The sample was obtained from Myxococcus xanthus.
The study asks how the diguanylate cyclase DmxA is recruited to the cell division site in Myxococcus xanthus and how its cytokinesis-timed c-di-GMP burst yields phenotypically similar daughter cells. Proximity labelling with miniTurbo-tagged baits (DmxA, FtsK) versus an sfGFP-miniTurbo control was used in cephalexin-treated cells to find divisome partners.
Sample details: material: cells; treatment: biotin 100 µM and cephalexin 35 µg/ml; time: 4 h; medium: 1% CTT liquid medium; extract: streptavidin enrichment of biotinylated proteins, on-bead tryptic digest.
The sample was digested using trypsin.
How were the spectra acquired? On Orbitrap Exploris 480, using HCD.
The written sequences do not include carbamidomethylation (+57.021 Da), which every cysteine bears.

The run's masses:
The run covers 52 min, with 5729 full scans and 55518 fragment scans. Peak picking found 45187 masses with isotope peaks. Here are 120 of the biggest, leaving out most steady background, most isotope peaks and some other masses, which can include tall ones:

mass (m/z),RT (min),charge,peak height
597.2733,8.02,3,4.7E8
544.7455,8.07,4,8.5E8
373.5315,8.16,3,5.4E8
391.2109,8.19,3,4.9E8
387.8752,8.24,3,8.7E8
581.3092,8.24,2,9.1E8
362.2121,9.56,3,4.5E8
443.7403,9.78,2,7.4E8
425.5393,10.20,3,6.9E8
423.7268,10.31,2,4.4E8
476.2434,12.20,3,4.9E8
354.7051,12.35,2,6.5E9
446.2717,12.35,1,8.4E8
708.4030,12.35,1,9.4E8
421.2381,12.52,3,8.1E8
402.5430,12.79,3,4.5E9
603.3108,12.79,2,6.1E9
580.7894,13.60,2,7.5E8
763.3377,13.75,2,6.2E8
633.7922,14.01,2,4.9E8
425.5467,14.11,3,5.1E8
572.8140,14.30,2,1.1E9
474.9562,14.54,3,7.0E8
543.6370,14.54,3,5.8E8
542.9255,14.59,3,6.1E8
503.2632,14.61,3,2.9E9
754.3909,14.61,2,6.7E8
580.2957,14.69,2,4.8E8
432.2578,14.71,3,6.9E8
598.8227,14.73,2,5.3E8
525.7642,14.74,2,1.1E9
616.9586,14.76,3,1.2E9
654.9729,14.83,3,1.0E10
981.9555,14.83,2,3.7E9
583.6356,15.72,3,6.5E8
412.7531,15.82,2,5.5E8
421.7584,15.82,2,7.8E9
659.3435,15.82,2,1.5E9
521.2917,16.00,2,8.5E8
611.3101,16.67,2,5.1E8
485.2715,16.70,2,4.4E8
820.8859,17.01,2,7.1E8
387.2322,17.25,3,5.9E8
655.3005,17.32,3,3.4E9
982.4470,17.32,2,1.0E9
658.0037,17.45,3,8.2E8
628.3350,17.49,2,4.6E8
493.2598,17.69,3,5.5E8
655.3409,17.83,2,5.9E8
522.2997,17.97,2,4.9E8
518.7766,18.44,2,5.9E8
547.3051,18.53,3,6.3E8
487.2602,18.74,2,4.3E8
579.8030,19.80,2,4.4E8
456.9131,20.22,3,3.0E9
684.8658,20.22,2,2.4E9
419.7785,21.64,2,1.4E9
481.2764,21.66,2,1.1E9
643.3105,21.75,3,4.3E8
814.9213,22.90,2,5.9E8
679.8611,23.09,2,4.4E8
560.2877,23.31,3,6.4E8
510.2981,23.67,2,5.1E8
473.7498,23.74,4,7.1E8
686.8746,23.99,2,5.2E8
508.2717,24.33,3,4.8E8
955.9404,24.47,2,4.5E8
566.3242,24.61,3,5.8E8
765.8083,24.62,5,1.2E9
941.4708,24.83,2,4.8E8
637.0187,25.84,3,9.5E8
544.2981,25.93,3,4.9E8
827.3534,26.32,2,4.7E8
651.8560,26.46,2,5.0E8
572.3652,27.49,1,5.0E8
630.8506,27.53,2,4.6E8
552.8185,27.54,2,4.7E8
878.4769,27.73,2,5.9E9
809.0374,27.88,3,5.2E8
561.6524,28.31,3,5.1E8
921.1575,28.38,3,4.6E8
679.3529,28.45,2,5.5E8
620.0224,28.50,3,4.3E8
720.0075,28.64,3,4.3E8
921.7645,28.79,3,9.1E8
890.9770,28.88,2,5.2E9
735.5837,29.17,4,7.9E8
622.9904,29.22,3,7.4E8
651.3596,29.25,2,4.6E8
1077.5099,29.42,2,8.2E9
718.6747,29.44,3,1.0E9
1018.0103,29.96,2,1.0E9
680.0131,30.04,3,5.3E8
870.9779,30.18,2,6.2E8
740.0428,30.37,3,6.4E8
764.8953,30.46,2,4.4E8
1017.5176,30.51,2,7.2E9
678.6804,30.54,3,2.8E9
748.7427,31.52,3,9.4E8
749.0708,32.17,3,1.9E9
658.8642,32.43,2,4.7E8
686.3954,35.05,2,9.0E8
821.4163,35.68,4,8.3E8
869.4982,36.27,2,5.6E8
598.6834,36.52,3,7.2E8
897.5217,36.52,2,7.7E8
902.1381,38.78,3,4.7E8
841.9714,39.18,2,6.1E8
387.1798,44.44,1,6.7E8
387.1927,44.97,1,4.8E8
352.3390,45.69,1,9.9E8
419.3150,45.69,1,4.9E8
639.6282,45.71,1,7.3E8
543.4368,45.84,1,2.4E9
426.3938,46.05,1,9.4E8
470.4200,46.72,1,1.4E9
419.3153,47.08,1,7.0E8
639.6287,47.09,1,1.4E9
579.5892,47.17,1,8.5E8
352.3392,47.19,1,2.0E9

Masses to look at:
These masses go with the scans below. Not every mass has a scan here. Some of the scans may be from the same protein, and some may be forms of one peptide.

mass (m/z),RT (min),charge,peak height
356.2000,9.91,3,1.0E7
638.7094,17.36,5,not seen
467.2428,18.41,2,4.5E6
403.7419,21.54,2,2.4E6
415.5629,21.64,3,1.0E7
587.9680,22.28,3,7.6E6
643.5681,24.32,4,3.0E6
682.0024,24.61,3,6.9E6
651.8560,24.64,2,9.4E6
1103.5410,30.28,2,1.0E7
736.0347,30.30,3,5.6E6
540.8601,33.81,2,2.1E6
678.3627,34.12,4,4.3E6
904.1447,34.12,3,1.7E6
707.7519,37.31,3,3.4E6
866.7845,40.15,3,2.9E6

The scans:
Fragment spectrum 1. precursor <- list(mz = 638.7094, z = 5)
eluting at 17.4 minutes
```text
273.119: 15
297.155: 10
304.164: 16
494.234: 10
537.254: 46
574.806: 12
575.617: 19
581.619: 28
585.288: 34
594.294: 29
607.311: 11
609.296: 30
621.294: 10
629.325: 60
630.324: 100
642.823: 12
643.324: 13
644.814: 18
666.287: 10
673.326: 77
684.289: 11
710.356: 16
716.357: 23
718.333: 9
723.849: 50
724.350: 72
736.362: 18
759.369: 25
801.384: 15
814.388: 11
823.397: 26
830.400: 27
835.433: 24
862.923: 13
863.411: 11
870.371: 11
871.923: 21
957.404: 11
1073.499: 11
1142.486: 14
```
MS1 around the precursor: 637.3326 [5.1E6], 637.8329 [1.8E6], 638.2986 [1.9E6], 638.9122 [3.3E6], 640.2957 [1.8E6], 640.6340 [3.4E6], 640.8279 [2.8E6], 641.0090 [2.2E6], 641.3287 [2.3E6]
Candidate: VETHNHPTAISPYPGAATGAGGEIRDEGATGR (probable)
From: Phosphoribosylformylglycinamidine synthase (purL, Q1D9V4)
Marked peaks:
```text
273.119: 15 none
297.155: 10 PGAA internal
304.164: 16 none
494.234: 10 b9++
537.254: 46 none
574.806: 12 none
575.617: 19 none
581.619: 28 y19+++
585.288: 34 b11-H2O++
594.294: 29 b11++
607.311: 11 none
609.296: 30 y12++
621.294: 10 none
629.325: 60 none
630.324: 100 none
642.823: 12 b12++
643.324: 13 b12++ iso1
644.814: 18 y13++
666.287: 10 none
673.326: 77 y14++
684.289: 11 none
710.356: 16 none
716.357: 23 none
718.333: 9 b6
723.849: 50 y15++
724.350: 72 b13++
736.362: 18 none
759.369: 25 y16++
801.384: 15 b15++
814.388: 11 y18-H2O++
823.397: 26 y18++
830.400: 27 none
835.433: 24 none
862.923: 13 y19-H2O++
863.411: 11 b17-H2O++
870.371: 11 none
871.923: 21 y19++
957.404: 11 none
1073.499: 11 none
1142.486: 14 none
```

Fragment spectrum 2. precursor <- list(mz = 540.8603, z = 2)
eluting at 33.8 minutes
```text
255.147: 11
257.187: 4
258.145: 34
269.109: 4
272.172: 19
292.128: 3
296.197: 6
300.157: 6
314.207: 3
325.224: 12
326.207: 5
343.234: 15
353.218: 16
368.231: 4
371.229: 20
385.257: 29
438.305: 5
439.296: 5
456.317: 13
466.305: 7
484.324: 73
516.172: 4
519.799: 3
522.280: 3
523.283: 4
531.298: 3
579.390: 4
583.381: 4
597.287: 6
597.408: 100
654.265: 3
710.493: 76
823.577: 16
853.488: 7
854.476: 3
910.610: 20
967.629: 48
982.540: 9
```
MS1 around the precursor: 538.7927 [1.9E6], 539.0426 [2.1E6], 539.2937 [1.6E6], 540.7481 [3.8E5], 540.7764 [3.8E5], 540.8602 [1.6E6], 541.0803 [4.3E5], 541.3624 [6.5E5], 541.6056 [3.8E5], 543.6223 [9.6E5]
Candidate: IGSLLLVLPR (confident)
From: Phosphoribosylformylglycinamidine synthase (purL, Q1D9V4)
Marked peaks:
```text
255.147: 11 y2-NH3
257.187: 4 none
258.145: 34 b3
269.109: 4 none
272.172: 19 y2
292.128: 3 none
296.197: 6 SLL-H2O internal
300.157: 6 none
314.207: 3 SLL internal
325.224: 12 none
326.207: 5 none
343.234: 15 a4
353.218: 16 b4-H2O
368.231: 4 y3-NH3
371.229: 20 b4
385.257: 29 y3
438.305: 5 none
439.296: 5 none
456.317: 13 none
466.305: 7 b5-H2O
484.324: 73 y4
516.172: 4 none
519.799: 3 none
522.280: 3 none
523.283: 4 none
531.298: 3 none
579.390: 4 b6-H2O
583.381: 4 none
597.287: 6 none
597.408: 100 none
654.265: 3 none
710.493: 76 y6
823.577: 16 y7
853.488: 7 none
854.476: 3 none
910.610: 20 y8
967.629: 48 y9
982.540: 9 none
```

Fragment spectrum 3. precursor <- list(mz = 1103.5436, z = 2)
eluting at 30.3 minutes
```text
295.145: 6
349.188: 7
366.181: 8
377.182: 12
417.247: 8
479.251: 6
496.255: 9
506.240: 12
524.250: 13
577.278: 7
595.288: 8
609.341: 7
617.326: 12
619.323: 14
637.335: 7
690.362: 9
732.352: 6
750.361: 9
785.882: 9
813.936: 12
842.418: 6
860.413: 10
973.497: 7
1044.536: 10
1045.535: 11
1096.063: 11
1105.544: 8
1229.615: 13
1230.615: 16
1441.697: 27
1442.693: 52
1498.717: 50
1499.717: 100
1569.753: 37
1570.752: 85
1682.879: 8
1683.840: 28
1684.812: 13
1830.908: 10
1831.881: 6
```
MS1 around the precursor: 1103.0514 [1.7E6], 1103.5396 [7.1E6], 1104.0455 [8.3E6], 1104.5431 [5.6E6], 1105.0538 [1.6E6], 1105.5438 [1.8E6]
Candidate: GTAFFIAGPDGQALQDAELER (confident)
From: Phosphoribosylformylglycinamidine synthase (purL, Q1D9V4)
Marked peaks:
```text
295.145: 6 none
349.188: 7 a4
366.181: 8 AFF internal
377.182: 12 b4
417.247: 8 y3
479.251: 6 none
496.255: 9 a5
506.240: 12 b5-H2O
524.250: 13 b5
577.278: 7 none
595.288: 8 none
609.341: 7 a6
617.326: 12 y5
619.323: 14 b6-H2O
637.335: 7 b6
690.362: 9 b7-H2O
732.352: 6 y6
750.361: 9 none
785.882: 9 none
813.936: 12 none
842.418: 6 none
860.413: 10 y7
973.497: 7 y8
1044.536: 10 y9
1045.535: 11 y9 iso1
1096.063: 11 none
1105.544: 8 none
1229.615: 13 y11
1230.615: 16 y11 iso1
1441.697: 27 y13
1442.693: 52 none
1498.717: 50 y14
1499.717: 100 none
1569.753: 37 y15
1570.752: 85 none
1682.879: 8 none
1683.840: 28 none
1684.812: 13 none
1830.908: 10 none
1831.881: 6 none
```

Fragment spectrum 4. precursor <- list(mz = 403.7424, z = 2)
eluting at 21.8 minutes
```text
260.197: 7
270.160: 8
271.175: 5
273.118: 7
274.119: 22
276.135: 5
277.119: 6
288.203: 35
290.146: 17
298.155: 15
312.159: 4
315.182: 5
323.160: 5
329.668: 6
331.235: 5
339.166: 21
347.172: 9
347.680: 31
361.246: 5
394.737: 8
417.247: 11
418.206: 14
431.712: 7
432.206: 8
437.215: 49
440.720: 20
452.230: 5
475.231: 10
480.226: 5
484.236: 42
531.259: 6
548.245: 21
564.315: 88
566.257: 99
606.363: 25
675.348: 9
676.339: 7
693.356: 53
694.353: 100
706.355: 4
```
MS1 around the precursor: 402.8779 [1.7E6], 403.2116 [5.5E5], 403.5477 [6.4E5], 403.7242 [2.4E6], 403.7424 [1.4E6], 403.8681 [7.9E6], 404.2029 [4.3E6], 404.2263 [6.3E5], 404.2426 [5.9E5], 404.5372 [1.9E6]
Candidate: SLFQAIK (probable)
From: Phosphoribosylformylglycinamidine synthase (purL, Q1D9V4)
Marked peaks:
```text
260.197: 7 y2
270.160: 8 none
271.175: 5 none
273.118: 7 none
274.119: 22 none
276.135: 5 none
277.119: 6 none
288.203: 35 none
290.146: 17 none
298.155: 15 none
312.159: 4 none
315.182: 5 none
323.160: 5 none
329.668: 6 none
331.235: 5 y3
339.166: 21 none
347.172: 9 none
347.680: 31 none
361.246: 5 none
394.737: 8 precursor-H2O++
417.247: 11 none
418.206: 14 none
431.712: 7 none
432.206: 8 none
437.215: 49 none
440.720: 20 none
452.230: 5 none
475.231: 10 none
480.226: 5 none
484.236: 42 none
531.259: 6 none
548.245: 21 none
564.315: 88 none
566.257: 99 none
606.363: 25 y5
675.348: 9 none
676.339: 7 none
693.356: 53 none
694.353: 100 none
706.355: 4 none
```

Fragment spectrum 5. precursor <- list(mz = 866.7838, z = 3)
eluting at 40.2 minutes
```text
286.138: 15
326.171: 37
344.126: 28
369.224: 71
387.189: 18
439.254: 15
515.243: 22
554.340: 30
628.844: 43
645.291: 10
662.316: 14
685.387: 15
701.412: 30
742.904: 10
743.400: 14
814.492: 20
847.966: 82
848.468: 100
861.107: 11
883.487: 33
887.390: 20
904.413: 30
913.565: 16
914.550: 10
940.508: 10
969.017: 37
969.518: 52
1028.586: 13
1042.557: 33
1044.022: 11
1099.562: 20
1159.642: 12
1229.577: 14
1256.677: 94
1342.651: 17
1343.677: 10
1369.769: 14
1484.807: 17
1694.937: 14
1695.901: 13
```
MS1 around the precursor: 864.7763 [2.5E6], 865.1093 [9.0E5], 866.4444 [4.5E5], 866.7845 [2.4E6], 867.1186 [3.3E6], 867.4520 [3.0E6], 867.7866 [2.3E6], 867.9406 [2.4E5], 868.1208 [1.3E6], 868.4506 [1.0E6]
Candidate: LGDTQFGNAPIDLPMDVLFGKPPR (confident)
From: Phosphoribosylformylglycinamidine synthase (purL, Q1D9V4)
Marked peaks:
```text
286.138: 15 b3
326.171: 37 PID internal
344.126: 28 PMD internal
369.224: 71 y3
387.189: 18 b4
439.254: 15 PIDL internal
515.243: 22 b5
554.340: 30 y5
628.844: 43 y11++
645.291: 10 b6-NH3
662.316: 14 b6
685.387: 15 y12++
701.412: 30 y6
742.904: 10 y13++
743.400: 14 y13++ iso1
814.492: 20 y7
847.966: 82 y15++
848.468: 100 y15++ iso1
861.107: 11 precursor-NH3+++
883.487: 33 y16++
887.390: 20 b9-NH3
904.413: 30 b9
913.565: 16 y8
914.550: 10 none
940.508: 10 y17++
969.017: 37 y18++
969.518: 52 y18++ iso1
1028.586: 13 y9
1042.557: 33 y19++
1044.022: 11 none
1099.562: 20 none
1159.642: 12 y10
1229.577: 14 b12
1256.677: 94 y11
1342.651: 17 b13
1343.677: 10 none
1369.769: 14 y12
1484.807: 17 y13
1694.937: 14 y15
1695.901: 13 none
```

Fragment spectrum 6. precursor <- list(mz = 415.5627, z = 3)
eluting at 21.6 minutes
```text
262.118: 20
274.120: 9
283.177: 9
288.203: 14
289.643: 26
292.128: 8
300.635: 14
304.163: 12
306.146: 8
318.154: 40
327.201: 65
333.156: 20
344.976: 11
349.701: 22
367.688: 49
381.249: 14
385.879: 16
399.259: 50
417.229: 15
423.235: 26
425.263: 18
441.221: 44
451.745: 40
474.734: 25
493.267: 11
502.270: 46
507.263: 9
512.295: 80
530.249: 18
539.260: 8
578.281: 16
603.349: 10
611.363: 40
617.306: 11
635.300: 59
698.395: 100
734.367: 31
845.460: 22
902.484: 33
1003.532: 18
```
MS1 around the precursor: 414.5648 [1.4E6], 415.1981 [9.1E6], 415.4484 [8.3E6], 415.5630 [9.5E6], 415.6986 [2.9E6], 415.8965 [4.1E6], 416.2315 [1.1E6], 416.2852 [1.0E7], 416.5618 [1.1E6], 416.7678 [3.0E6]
Candidate: AGLTGFSVSHLR (confident)
From: Phosphoribosylformylglycinamidine synthase (purL, Q1D9V4)
Marked peaks:
```text
262.118: 20 none
274.120: 9 GFS-H2O internal
283.177: 9 none
288.203: 14 y2
289.643: 26 none
292.128: 8 GFS internal
300.635: 14 none
304.163: 12 none
306.146: 8 TGF internal
318.154: 40 none
327.201: 65 none
333.156: 20 none
344.976: 11 none
349.701: 22 y6++
367.688: 49 none
381.249: 14 none
385.879: 16 none
399.259: 50 none
417.229: 15 none
423.235: 26 y7++
425.263: 18 y3
441.221: 44 none
451.745: 40 y8++
474.734: 25 none
493.267: 11 y9-H2O++
502.270: 46 y9++
507.263: 9 none
512.295: 80 y4
530.249: 18 none
539.260: 8 none
578.281: 16 none
603.349: 10 none
611.363: 40 y5
617.306: 11 none
635.300: 59 none
698.395: 100 y6
734.367: 31 none
845.460: 22 y7
902.484: 33 y8
1003.532: 18 y9
```
Likely co-fragmented peptide: AFNFTEDVVGHHER (4+), giving 304.163 [y2]; 333.156 [b3]; 441.221 [y3]; 578.281 [y4]; 635.300 [y5]; 734.367 [y6]

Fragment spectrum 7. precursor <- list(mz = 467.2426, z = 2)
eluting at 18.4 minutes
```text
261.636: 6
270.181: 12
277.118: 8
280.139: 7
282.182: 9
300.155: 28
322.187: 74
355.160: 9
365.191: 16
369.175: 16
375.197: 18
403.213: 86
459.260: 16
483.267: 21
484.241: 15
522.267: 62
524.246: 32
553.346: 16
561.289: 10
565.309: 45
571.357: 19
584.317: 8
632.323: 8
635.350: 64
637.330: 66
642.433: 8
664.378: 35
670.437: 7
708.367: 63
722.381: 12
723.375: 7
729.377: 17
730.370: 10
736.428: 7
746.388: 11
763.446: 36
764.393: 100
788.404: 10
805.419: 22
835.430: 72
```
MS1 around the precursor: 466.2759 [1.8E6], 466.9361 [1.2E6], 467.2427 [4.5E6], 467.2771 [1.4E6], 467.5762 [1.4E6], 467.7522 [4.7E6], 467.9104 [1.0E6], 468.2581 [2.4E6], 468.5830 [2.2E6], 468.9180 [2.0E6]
Candidate: GAPALSDFR (confident)
From: Phosphoribosylformylglycinamidine synthase (purL, Q1D9V4)
Marked peaks:
```text
261.636: 6 none
270.181: 12 none
277.118: 8 none
280.139: 7 none
282.182: 9 PAL internal
300.155: 28 none
322.187: 74 y2
355.160: 9 none
365.191: 16 none
369.175: 16 none
375.197: 18 none
403.213: 86 y7++
459.260: 16 none
483.267: 21 none
484.241: 15 PALSD internal
522.267: 62 none
524.246: 32 y4
553.346: 16 none
561.289: 10 none
565.309: 45 none
571.357: 19 none
584.317: 8 none
632.323: 8 none
635.350: 64 none
637.330: 66 y5
642.433: 8 none
664.378: 35 none
670.437: 7 none
708.367: 63 y6
722.381: 12 none
723.375: 7 none
729.377: 17 none
730.370: 10 none
736.428: 7 none
746.388: 11 none
763.446: 36 none
764.393: 100 none
788.404: 10 none
805.419: 22 y7
835.430: 72 none
```
Likely co-fragmented peptide: VAELFEAR (2+), giving 300.155 [b3]; 375.197 [y3]; 522.267 [y4]; 635.350 [y5]; 764.393 [y6]; 835.430 [y7]

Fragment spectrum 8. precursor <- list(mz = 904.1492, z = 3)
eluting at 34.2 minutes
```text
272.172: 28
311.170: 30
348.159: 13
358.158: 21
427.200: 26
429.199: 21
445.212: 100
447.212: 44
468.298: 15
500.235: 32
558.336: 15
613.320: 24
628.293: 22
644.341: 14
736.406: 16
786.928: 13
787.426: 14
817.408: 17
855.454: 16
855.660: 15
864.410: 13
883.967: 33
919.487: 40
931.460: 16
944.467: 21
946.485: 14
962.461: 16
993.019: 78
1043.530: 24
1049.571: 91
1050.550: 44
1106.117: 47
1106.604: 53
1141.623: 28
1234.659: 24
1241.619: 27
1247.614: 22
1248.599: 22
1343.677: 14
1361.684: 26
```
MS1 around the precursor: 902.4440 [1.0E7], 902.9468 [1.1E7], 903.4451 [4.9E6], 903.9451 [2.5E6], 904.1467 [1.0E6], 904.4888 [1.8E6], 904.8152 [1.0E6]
Candidate: LEDAAILFAGHTPRPFTTVDVLGGGR (probable)
From: Phosphoribosylformylglycinamidine synthase (purL, Q1D9V4)
Marked peaks:
```text
272.172: 28 none
311.170: 30 none
348.159: 13 none
358.158: 21 b3
427.200: 26 none
429.199: 21 b4
445.212: 100 none
447.212: 44 none
468.298: 15 none
500.235: 32 b5
558.336: 15 y6
613.320: 24 b6
628.293: 22 none
644.341: 14 none
736.406: 16 y14++
786.928: 13 y15++
787.426: 14 y15++ iso1
817.408: 17 none
855.454: 16 y16++
855.660: 15 none
864.410: 13 none
883.967: 33 y17++
919.487: 40 b17++
931.460: 16 none
944.467: 21 none
946.485: 14 none
962.461: 16 none
993.019: 78 y19++
1043.530: 24 none
1049.571: 91 y20++
1050.550: 44 none
1106.117: 47 y21++
1106.604: 53 none
1141.623: 28 y22++
1234.659: 24 y24++
1241.619: 27 none
1247.614: 22 none
1248.599: 22 none
1343.677: 14 none
1361.684: 26 none
```

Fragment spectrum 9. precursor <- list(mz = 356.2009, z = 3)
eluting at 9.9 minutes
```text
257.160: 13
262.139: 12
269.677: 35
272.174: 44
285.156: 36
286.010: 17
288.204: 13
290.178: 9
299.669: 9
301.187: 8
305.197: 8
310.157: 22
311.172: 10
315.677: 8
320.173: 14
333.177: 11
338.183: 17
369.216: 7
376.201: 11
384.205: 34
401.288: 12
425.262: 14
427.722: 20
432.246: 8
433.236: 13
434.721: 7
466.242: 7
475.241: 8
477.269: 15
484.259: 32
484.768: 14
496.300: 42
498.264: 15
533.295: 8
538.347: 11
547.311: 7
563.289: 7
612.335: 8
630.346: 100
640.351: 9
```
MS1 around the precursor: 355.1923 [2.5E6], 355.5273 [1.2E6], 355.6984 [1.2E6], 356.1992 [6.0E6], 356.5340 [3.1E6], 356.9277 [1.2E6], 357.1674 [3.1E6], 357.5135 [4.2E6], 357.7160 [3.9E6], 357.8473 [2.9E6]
Candidate: VLSHPTVADK (confident)
From: Phosphoribosylformylglycinamidine synthase (purL, Q1D9V4)
Marked peaks:
```text
257.160: 13 none
262.139: 12 y2
269.677: 35 none
272.174: 44 none
285.156: 36 none
286.010: 17 none
288.204: 13 none
290.178: 9 none
299.669: 9 none
301.187: 8 none
305.197: 8 none
310.157: 22 none
311.172: 10 none
315.677: 8 y6++
320.173: 14 LSH-H2O internal
333.177: 11 y3
338.183: 17 LSH internal
369.216: 7 PTVA internal
376.201: 11 none
384.205: 34 y7++
401.288: 12 none
425.262: 14 none
427.722: 20 y8++
432.246: 8 y4
433.236: 13 none
434.721: 7 none
466.242: 7 none
475.241: 8 none
477.269: 15 none
484.259: 32 y9++
484.768: 14 none
496.300: 42 none
498.264: 15 none
533.295: 8 y5
538.347: 11 none
547.311: 7 none
563.289: 7 none
612.335: 8 y6-H2O
630.346: 100 y6
640.351: 9 none
```

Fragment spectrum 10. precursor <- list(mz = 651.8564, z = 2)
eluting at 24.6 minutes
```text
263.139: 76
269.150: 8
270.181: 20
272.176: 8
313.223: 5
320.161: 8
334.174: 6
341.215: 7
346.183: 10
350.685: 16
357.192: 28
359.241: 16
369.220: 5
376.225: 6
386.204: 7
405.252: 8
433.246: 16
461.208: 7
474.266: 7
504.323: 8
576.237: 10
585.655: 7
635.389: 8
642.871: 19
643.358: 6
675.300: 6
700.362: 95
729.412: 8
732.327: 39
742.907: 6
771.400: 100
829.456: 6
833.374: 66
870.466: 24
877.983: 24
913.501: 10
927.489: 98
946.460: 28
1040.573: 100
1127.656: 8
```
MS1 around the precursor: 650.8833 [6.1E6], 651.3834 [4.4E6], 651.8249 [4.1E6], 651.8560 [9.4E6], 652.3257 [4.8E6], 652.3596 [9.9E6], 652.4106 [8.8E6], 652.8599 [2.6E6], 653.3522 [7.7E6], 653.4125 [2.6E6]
Candidate: YVLGVAPEDLAR (confident)
From: Phosphoribosylformylglycinamidine synthase (purL, Q1D9V4)
Marked peaks:
```text
263.139: 76 b2
269.150: 8 none
270.181: 20 VLG internal
272.176: 8 none
313.223: 5 none
320.161: 8 none
334.174: 6 none
341.215: 7 none
346.183: 10 none
350.685: 16 y6++
357.192: 28 none
359.241: 16 y3
369.220: 5 none
376.225: 6 b3
386.204: 7 y7++
405.252: 8 a4
433.246: 16 b4
461.208: 7 none
474.266: 7 y4
504.323: 8 none
576.237: 10 none
585.655: 7 none
635.389: 8 none
642.871: 19 none
643.358: 6 none
675.300: 6 none
700.362: 95 y6
729.412: 8 none
732.327: 39 none
742.907: 6 none
771.400: 100 y7
829.456: 6 none
833.374: 66 none
870.466: 24 y8
877.983: 24 none
913.501: 10 none
927.489: 98 y9
946.460: 28 none
1040.573: 100 y10
1127.656: 8 none
```
Likely co-fragmented peptide: LGWLTGVDDNGR (2+), giving 346.183 [y3]; 357.192 [b3]; 461.208 [y4]; 576.237 [y5]; 732.327 [y7]; 833.374 [y8]; 946.460 [y9]

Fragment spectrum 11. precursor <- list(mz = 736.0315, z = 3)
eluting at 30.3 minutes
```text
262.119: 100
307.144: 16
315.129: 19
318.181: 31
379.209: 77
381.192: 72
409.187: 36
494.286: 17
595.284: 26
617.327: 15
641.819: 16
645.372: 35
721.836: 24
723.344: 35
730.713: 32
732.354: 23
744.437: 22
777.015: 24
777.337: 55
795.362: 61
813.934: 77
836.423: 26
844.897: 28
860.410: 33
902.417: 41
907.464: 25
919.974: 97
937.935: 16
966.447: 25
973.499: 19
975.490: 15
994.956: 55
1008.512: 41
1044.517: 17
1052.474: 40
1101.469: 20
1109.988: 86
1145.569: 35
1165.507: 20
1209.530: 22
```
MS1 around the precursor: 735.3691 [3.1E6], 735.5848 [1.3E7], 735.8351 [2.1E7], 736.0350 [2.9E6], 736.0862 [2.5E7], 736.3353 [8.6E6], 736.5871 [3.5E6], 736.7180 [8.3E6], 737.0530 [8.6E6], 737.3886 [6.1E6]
The same neutral mass as scan 3, in a different charge state and at about the same time. The peaks in common include scan 3's y5, y6, y7, y8 and y9.
Candidate: GTAFFIAGPDGQALQDAELER (probable)
From: Phosphoribosylformylglycinamidine synthase (purL, Q1D9V4)
Marked peaks:
```text
262.119: 100 none
307.144: 16 none
315.129: 19 none
318.181: 31 none
379.209: 77 none
381.192: 72 none
409.187: 36 none
494.286: 17 none
595.284: 26 none
617.327: 15 y5
641.819: 16 none
645.372: 35 none
721.836: 24 none
723.344: 35 none
730.713: 32 none
732.354: 23 y6
744.437: 22 none
777.015: 24 none
777.337: 55 none
795.362: 61 none
813.934: 77 none
836.423: 26 none
844.897: 28 none
860.410: 33 y7
902.417: 41 none
907.464: 25 none
919.974: 97 none
937.935: 16 none
966.447: 25 none
973.499: 19 y8
975.490: 15 none
994.956: 55 none
1008.512: 41 none
1044.517: 17 y9
1052.474: 40 none
1101.469: 20 none
1109.988: 86 none
1145.569: 35 none
1165.507: 20 none
1209.530: 22 none
```
Likely co-fragmented peptide: GFGFIAQDDGGADVFCHHTAIQTDGFR (4+), giving 262.119 [b3]; 379.209 [y3]; 409.187 [b4]; 595.284 [y5]; 723.344 [y6]; 836.423 [y7]; 907.464 [y8]; 1008.512 [y9]; 1145.569 [y10]

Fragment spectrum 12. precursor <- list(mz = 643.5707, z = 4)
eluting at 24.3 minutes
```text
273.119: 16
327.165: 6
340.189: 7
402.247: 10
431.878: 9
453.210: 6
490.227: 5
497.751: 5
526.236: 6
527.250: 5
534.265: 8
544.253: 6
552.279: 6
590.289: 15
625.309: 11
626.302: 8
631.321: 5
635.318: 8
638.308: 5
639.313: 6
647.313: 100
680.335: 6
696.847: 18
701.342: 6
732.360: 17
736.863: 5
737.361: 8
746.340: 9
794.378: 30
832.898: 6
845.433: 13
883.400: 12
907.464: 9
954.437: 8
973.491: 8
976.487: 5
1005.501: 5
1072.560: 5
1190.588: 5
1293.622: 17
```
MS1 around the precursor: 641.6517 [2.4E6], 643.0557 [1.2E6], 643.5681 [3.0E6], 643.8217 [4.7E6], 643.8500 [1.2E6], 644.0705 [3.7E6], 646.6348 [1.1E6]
Candidate: SIHDVGAGGLSNAVPELAHDNDLGGR (confident)
From: Phosphoribosylformylglycinamidine synthase (purL, Q1D9V4)
Marked peaks:
```text
273.119: 16 SNA internal
327.165: 6 none
340.189: 7 PEL internal
402.247: 10 y4
431.878: 9 y12+++
453.210: 6 b4
490.227: 5 none
497.751: 5 b11++
526.236: 6 none
527.250: 5 none
534.265: 8 y10++
544.253: 6 none
552.279: 6 b5
590.289: 15 b13++
625.309: 11 none
626.302: 8 none
631.321: 5 y6
635.318: 8 none
638.308: 5 y12-H2O++
639.313: 6 precursor-NH3++++
647.313: 100 y12++
680.335: 6 b7
696.847: 18 y13++
701.342: 6 none
732.360: 17 y14++
736.863: 5 none
737.361: 8 b8
746.340: 9 y7
794.378: 30 b9
832.898: 6 y16++
845.433: 13 none
883.400: 12 y8
907.464: 9 b10
954.437: 8 y9
973.491: 8 none
976.487: 5 b11-H2O
1005.501: 5 none
1072.560: 5 none
1190.588: 5 none
1293.622: 17 y12
```

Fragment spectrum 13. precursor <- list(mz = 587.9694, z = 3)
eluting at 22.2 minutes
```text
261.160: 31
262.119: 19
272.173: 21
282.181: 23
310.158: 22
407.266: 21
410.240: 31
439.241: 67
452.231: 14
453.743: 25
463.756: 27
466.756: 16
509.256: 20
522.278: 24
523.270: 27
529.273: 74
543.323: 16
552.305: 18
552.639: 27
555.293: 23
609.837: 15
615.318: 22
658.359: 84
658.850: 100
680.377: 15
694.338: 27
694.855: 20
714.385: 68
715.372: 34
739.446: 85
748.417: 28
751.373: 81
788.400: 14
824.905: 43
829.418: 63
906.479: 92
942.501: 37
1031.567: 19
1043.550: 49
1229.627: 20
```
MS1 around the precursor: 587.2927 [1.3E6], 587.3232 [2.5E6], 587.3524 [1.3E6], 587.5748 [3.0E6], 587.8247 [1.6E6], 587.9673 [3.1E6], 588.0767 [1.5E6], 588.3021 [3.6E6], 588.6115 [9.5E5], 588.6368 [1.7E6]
Candidate: IFNASWTIDGKPQER (confident)
From: Phosphoribosylformylglycinamidine synthase (purL, Q1D9V4)
Marked peaks:
```text
261.160: 31 b2
262.119: 19 none
272.173: 21 none
282.181: 23 none
310.158: 22 none
407.266: 21 none
410.240: 31 none
439.241: 67 none
452.231: 14 none
453.743: 25 none
463.756: 27 none
466.756: 16 none
509.256: 20 none
522.278: 24 y9++
523.270: 27 none
529.273: 74 y4
543.323: 16 none
552.305: 18 none
552.639: 27 none
555.293: 23 none
609.837: 15 none
615.318: 22 y10++
658.359: 84 none
658.850: 100 none
680.377: 15 none
694.338: 27 none
694.855: 20 none
714.385: 68 y6
715.372: 34 none
739.446: 85 none
748.417: 28 none
751.373: 81 y13++
788.400: 14 none
824.905: 43 y14++
829.418: 63 y7
906.479: 92 none
942.501: 37 y8
1031.567: 19 none
1043.550: 49 y9
1229.627: 20 y10
```

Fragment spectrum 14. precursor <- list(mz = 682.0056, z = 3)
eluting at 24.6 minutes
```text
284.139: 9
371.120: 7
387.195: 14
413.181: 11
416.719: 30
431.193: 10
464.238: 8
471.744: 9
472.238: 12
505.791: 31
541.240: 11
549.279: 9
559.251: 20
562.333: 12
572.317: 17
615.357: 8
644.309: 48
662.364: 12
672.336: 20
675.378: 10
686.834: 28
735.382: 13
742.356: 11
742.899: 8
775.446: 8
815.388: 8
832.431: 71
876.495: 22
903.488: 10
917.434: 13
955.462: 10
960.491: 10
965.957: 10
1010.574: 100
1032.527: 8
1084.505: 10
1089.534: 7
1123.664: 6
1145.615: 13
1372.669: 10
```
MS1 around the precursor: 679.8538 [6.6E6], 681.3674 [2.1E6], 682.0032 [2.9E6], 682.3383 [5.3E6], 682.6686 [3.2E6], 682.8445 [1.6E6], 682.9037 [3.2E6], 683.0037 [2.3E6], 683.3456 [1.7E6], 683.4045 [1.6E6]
Candidate: IPGFEQPWEQPYGKPDR (probable)
From: Phosphoribosylformylglycinamidine synthase (purL, Q1D9V4)
Marked peaks:
```text
284.139: 9 PW internal
371.120: 7 none
387.195: 14 y3
413.181: 11 PWE internal
416.719: 30 y7++
431.193: 10 PGFE internal
464.238: 8 none
471.744: 9 y8-H2O++
472.238: 12 y8-NH3++
505.791: 31 none
541.240: 11 EQPW internal
549.279: 9 none
559.251: 20 PGFEQ internal
562.333: 12 none
572.317: 17 y5
615.357: 8 none
644.309: 48 y16+++
662.364: 12 none
672.336: 20 b6
675.378: 10 none
686.834: 28 y11++
735.382: 13 y6
742.356: 11 y12-NH3++
742.899: 8 none
775.446: 8 none
815.388: 8 y13++
832.431: 71 y7
876.495: 22 none
903.488: 10 none
917.434: 13 y15++
955.462: 10 b8
960.491: 10 y8
965.957: 10 y16++
1010.574: 100 none
1032.527: 8 none
1084.505: 10 b9
1089.534: 7 y9
1123.664: 6 none
1145.615: 13 none
1372.669: 10 y11
```
Likely co-fragmented peptide: EGSDVTIITWSR (2+), giving 549.279 [y4]; 662.364 [y5]; 775.446 [y6]; 876.495 [y7]

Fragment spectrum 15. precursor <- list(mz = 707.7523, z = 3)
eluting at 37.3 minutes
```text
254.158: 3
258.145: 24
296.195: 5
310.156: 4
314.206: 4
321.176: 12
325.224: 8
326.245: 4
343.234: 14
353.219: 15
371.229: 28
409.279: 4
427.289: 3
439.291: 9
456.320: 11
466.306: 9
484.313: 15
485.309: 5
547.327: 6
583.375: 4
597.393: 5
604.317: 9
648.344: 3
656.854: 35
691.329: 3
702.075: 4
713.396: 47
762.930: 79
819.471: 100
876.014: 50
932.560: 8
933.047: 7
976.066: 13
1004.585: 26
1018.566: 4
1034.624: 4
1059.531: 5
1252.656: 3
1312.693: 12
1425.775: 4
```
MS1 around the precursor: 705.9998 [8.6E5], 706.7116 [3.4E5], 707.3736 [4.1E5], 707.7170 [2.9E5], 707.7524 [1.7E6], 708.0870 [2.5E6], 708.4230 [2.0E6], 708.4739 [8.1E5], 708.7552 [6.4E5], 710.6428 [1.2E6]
Relative to scan 2, this peptide measures about 1040.53 Da heavier. Recurring here: that scan's b3 and b4. Moved by the same mass: scan 2's y2 to 1312.693 (y12 here), y3 to 1425.775 (y13 here).
Candidate: IGSLLLVLPRPGTISPWSSK (confident)
From: Phosphoribosylformylglycinamidine synthase (purL, Q1D9V4)
Marked peaks:
```text
254.158: 3 PR internal
258.145: 24 b3
296.195: 5 SLL-H2O internal
310.156: 4 none
314.206: 4 SLL internal
321.176: 12 y3
325.224: 8 none
326.245: 4 LLV internal
343.234: 14 a4
353.219: 15 b4-H2O
371.229: 28 b4
409.279: 4 none
427.289: 3 SLLL internal
439.291: 9 none
456.320: 11 a5
466.306: 9 b5-H2O
484.313: 15 b5
485.309: 5 none
547.327: 6 none
583.375: 4 none
597.393: 5 b6
604.317: 9 y5
648.344: 3 y12-NH3++
656.854: 35 y12++
691.329: 3 y6
702.075: 4 precursor-NH3+++
713.396: 47 y13++
762.930: 79 y14++
819.471: 100 y15++
876.014: 50 y16++
932.560: 8 y17++
933.047: 7 none
976.066: 13 y18++
1004.585: 26 y19++
1018.566: 4 none
1034.624: 4 none
1059.531: 5 y10
1252.656: 3 none
1312.693: 12 y12
1425.775: 4 y13
```

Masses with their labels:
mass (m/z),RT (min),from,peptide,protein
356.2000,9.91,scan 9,VLSHPTVADK,purL
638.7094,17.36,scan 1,VETHNHPTAISPYPGAATGAGGEIRDEGATGR,purL
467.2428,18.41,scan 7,GAPALSDFR,purL
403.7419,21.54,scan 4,SLFQAIK,purL
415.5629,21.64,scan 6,AGLTGFSVSHLR,purL
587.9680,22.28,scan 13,IFNASWTIDGKPQER,purL
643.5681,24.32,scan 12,SIHDVGAGGLSNAVPELAHDNDLGGR,purL
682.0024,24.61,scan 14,IPGFEQPWEQPYGKPDR,purL
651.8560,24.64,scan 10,YVLGVAPEDLAR,purL
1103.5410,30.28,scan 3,GTAFFIAGPDGQALQDAELER,purL
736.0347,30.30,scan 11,GTAFFIAGPDGQALQDAELER,purL
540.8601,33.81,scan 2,IGSLLLVLPR,purL
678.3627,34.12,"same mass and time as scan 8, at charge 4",LEDAAILFAGHTPRPFTTVDVLGGGR,purL
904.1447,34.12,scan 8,LEDAAILFAGHTPRPFTTVDVLGGGR,purL
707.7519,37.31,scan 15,IGSLLLVLPRPGTISPWSSK,purL
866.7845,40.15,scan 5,LGDTQFGNAPIDLPMDVLFGKPPR,purL

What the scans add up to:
- Scans 1, 2, 3, 4, 5, 6, 7, 8, 9, 10, 11, 12, 13, 14 and 15: 14 peptides of Phosphoribosylformylglycinamidine synthase (purL, Q1D9V4). These scans cover residues 6-14, 70-89, 109-129, 146-171, 224-245, 296-327, 333-361, 502-527, 554-565, 591-614 and 642-651 of its 1299 residues.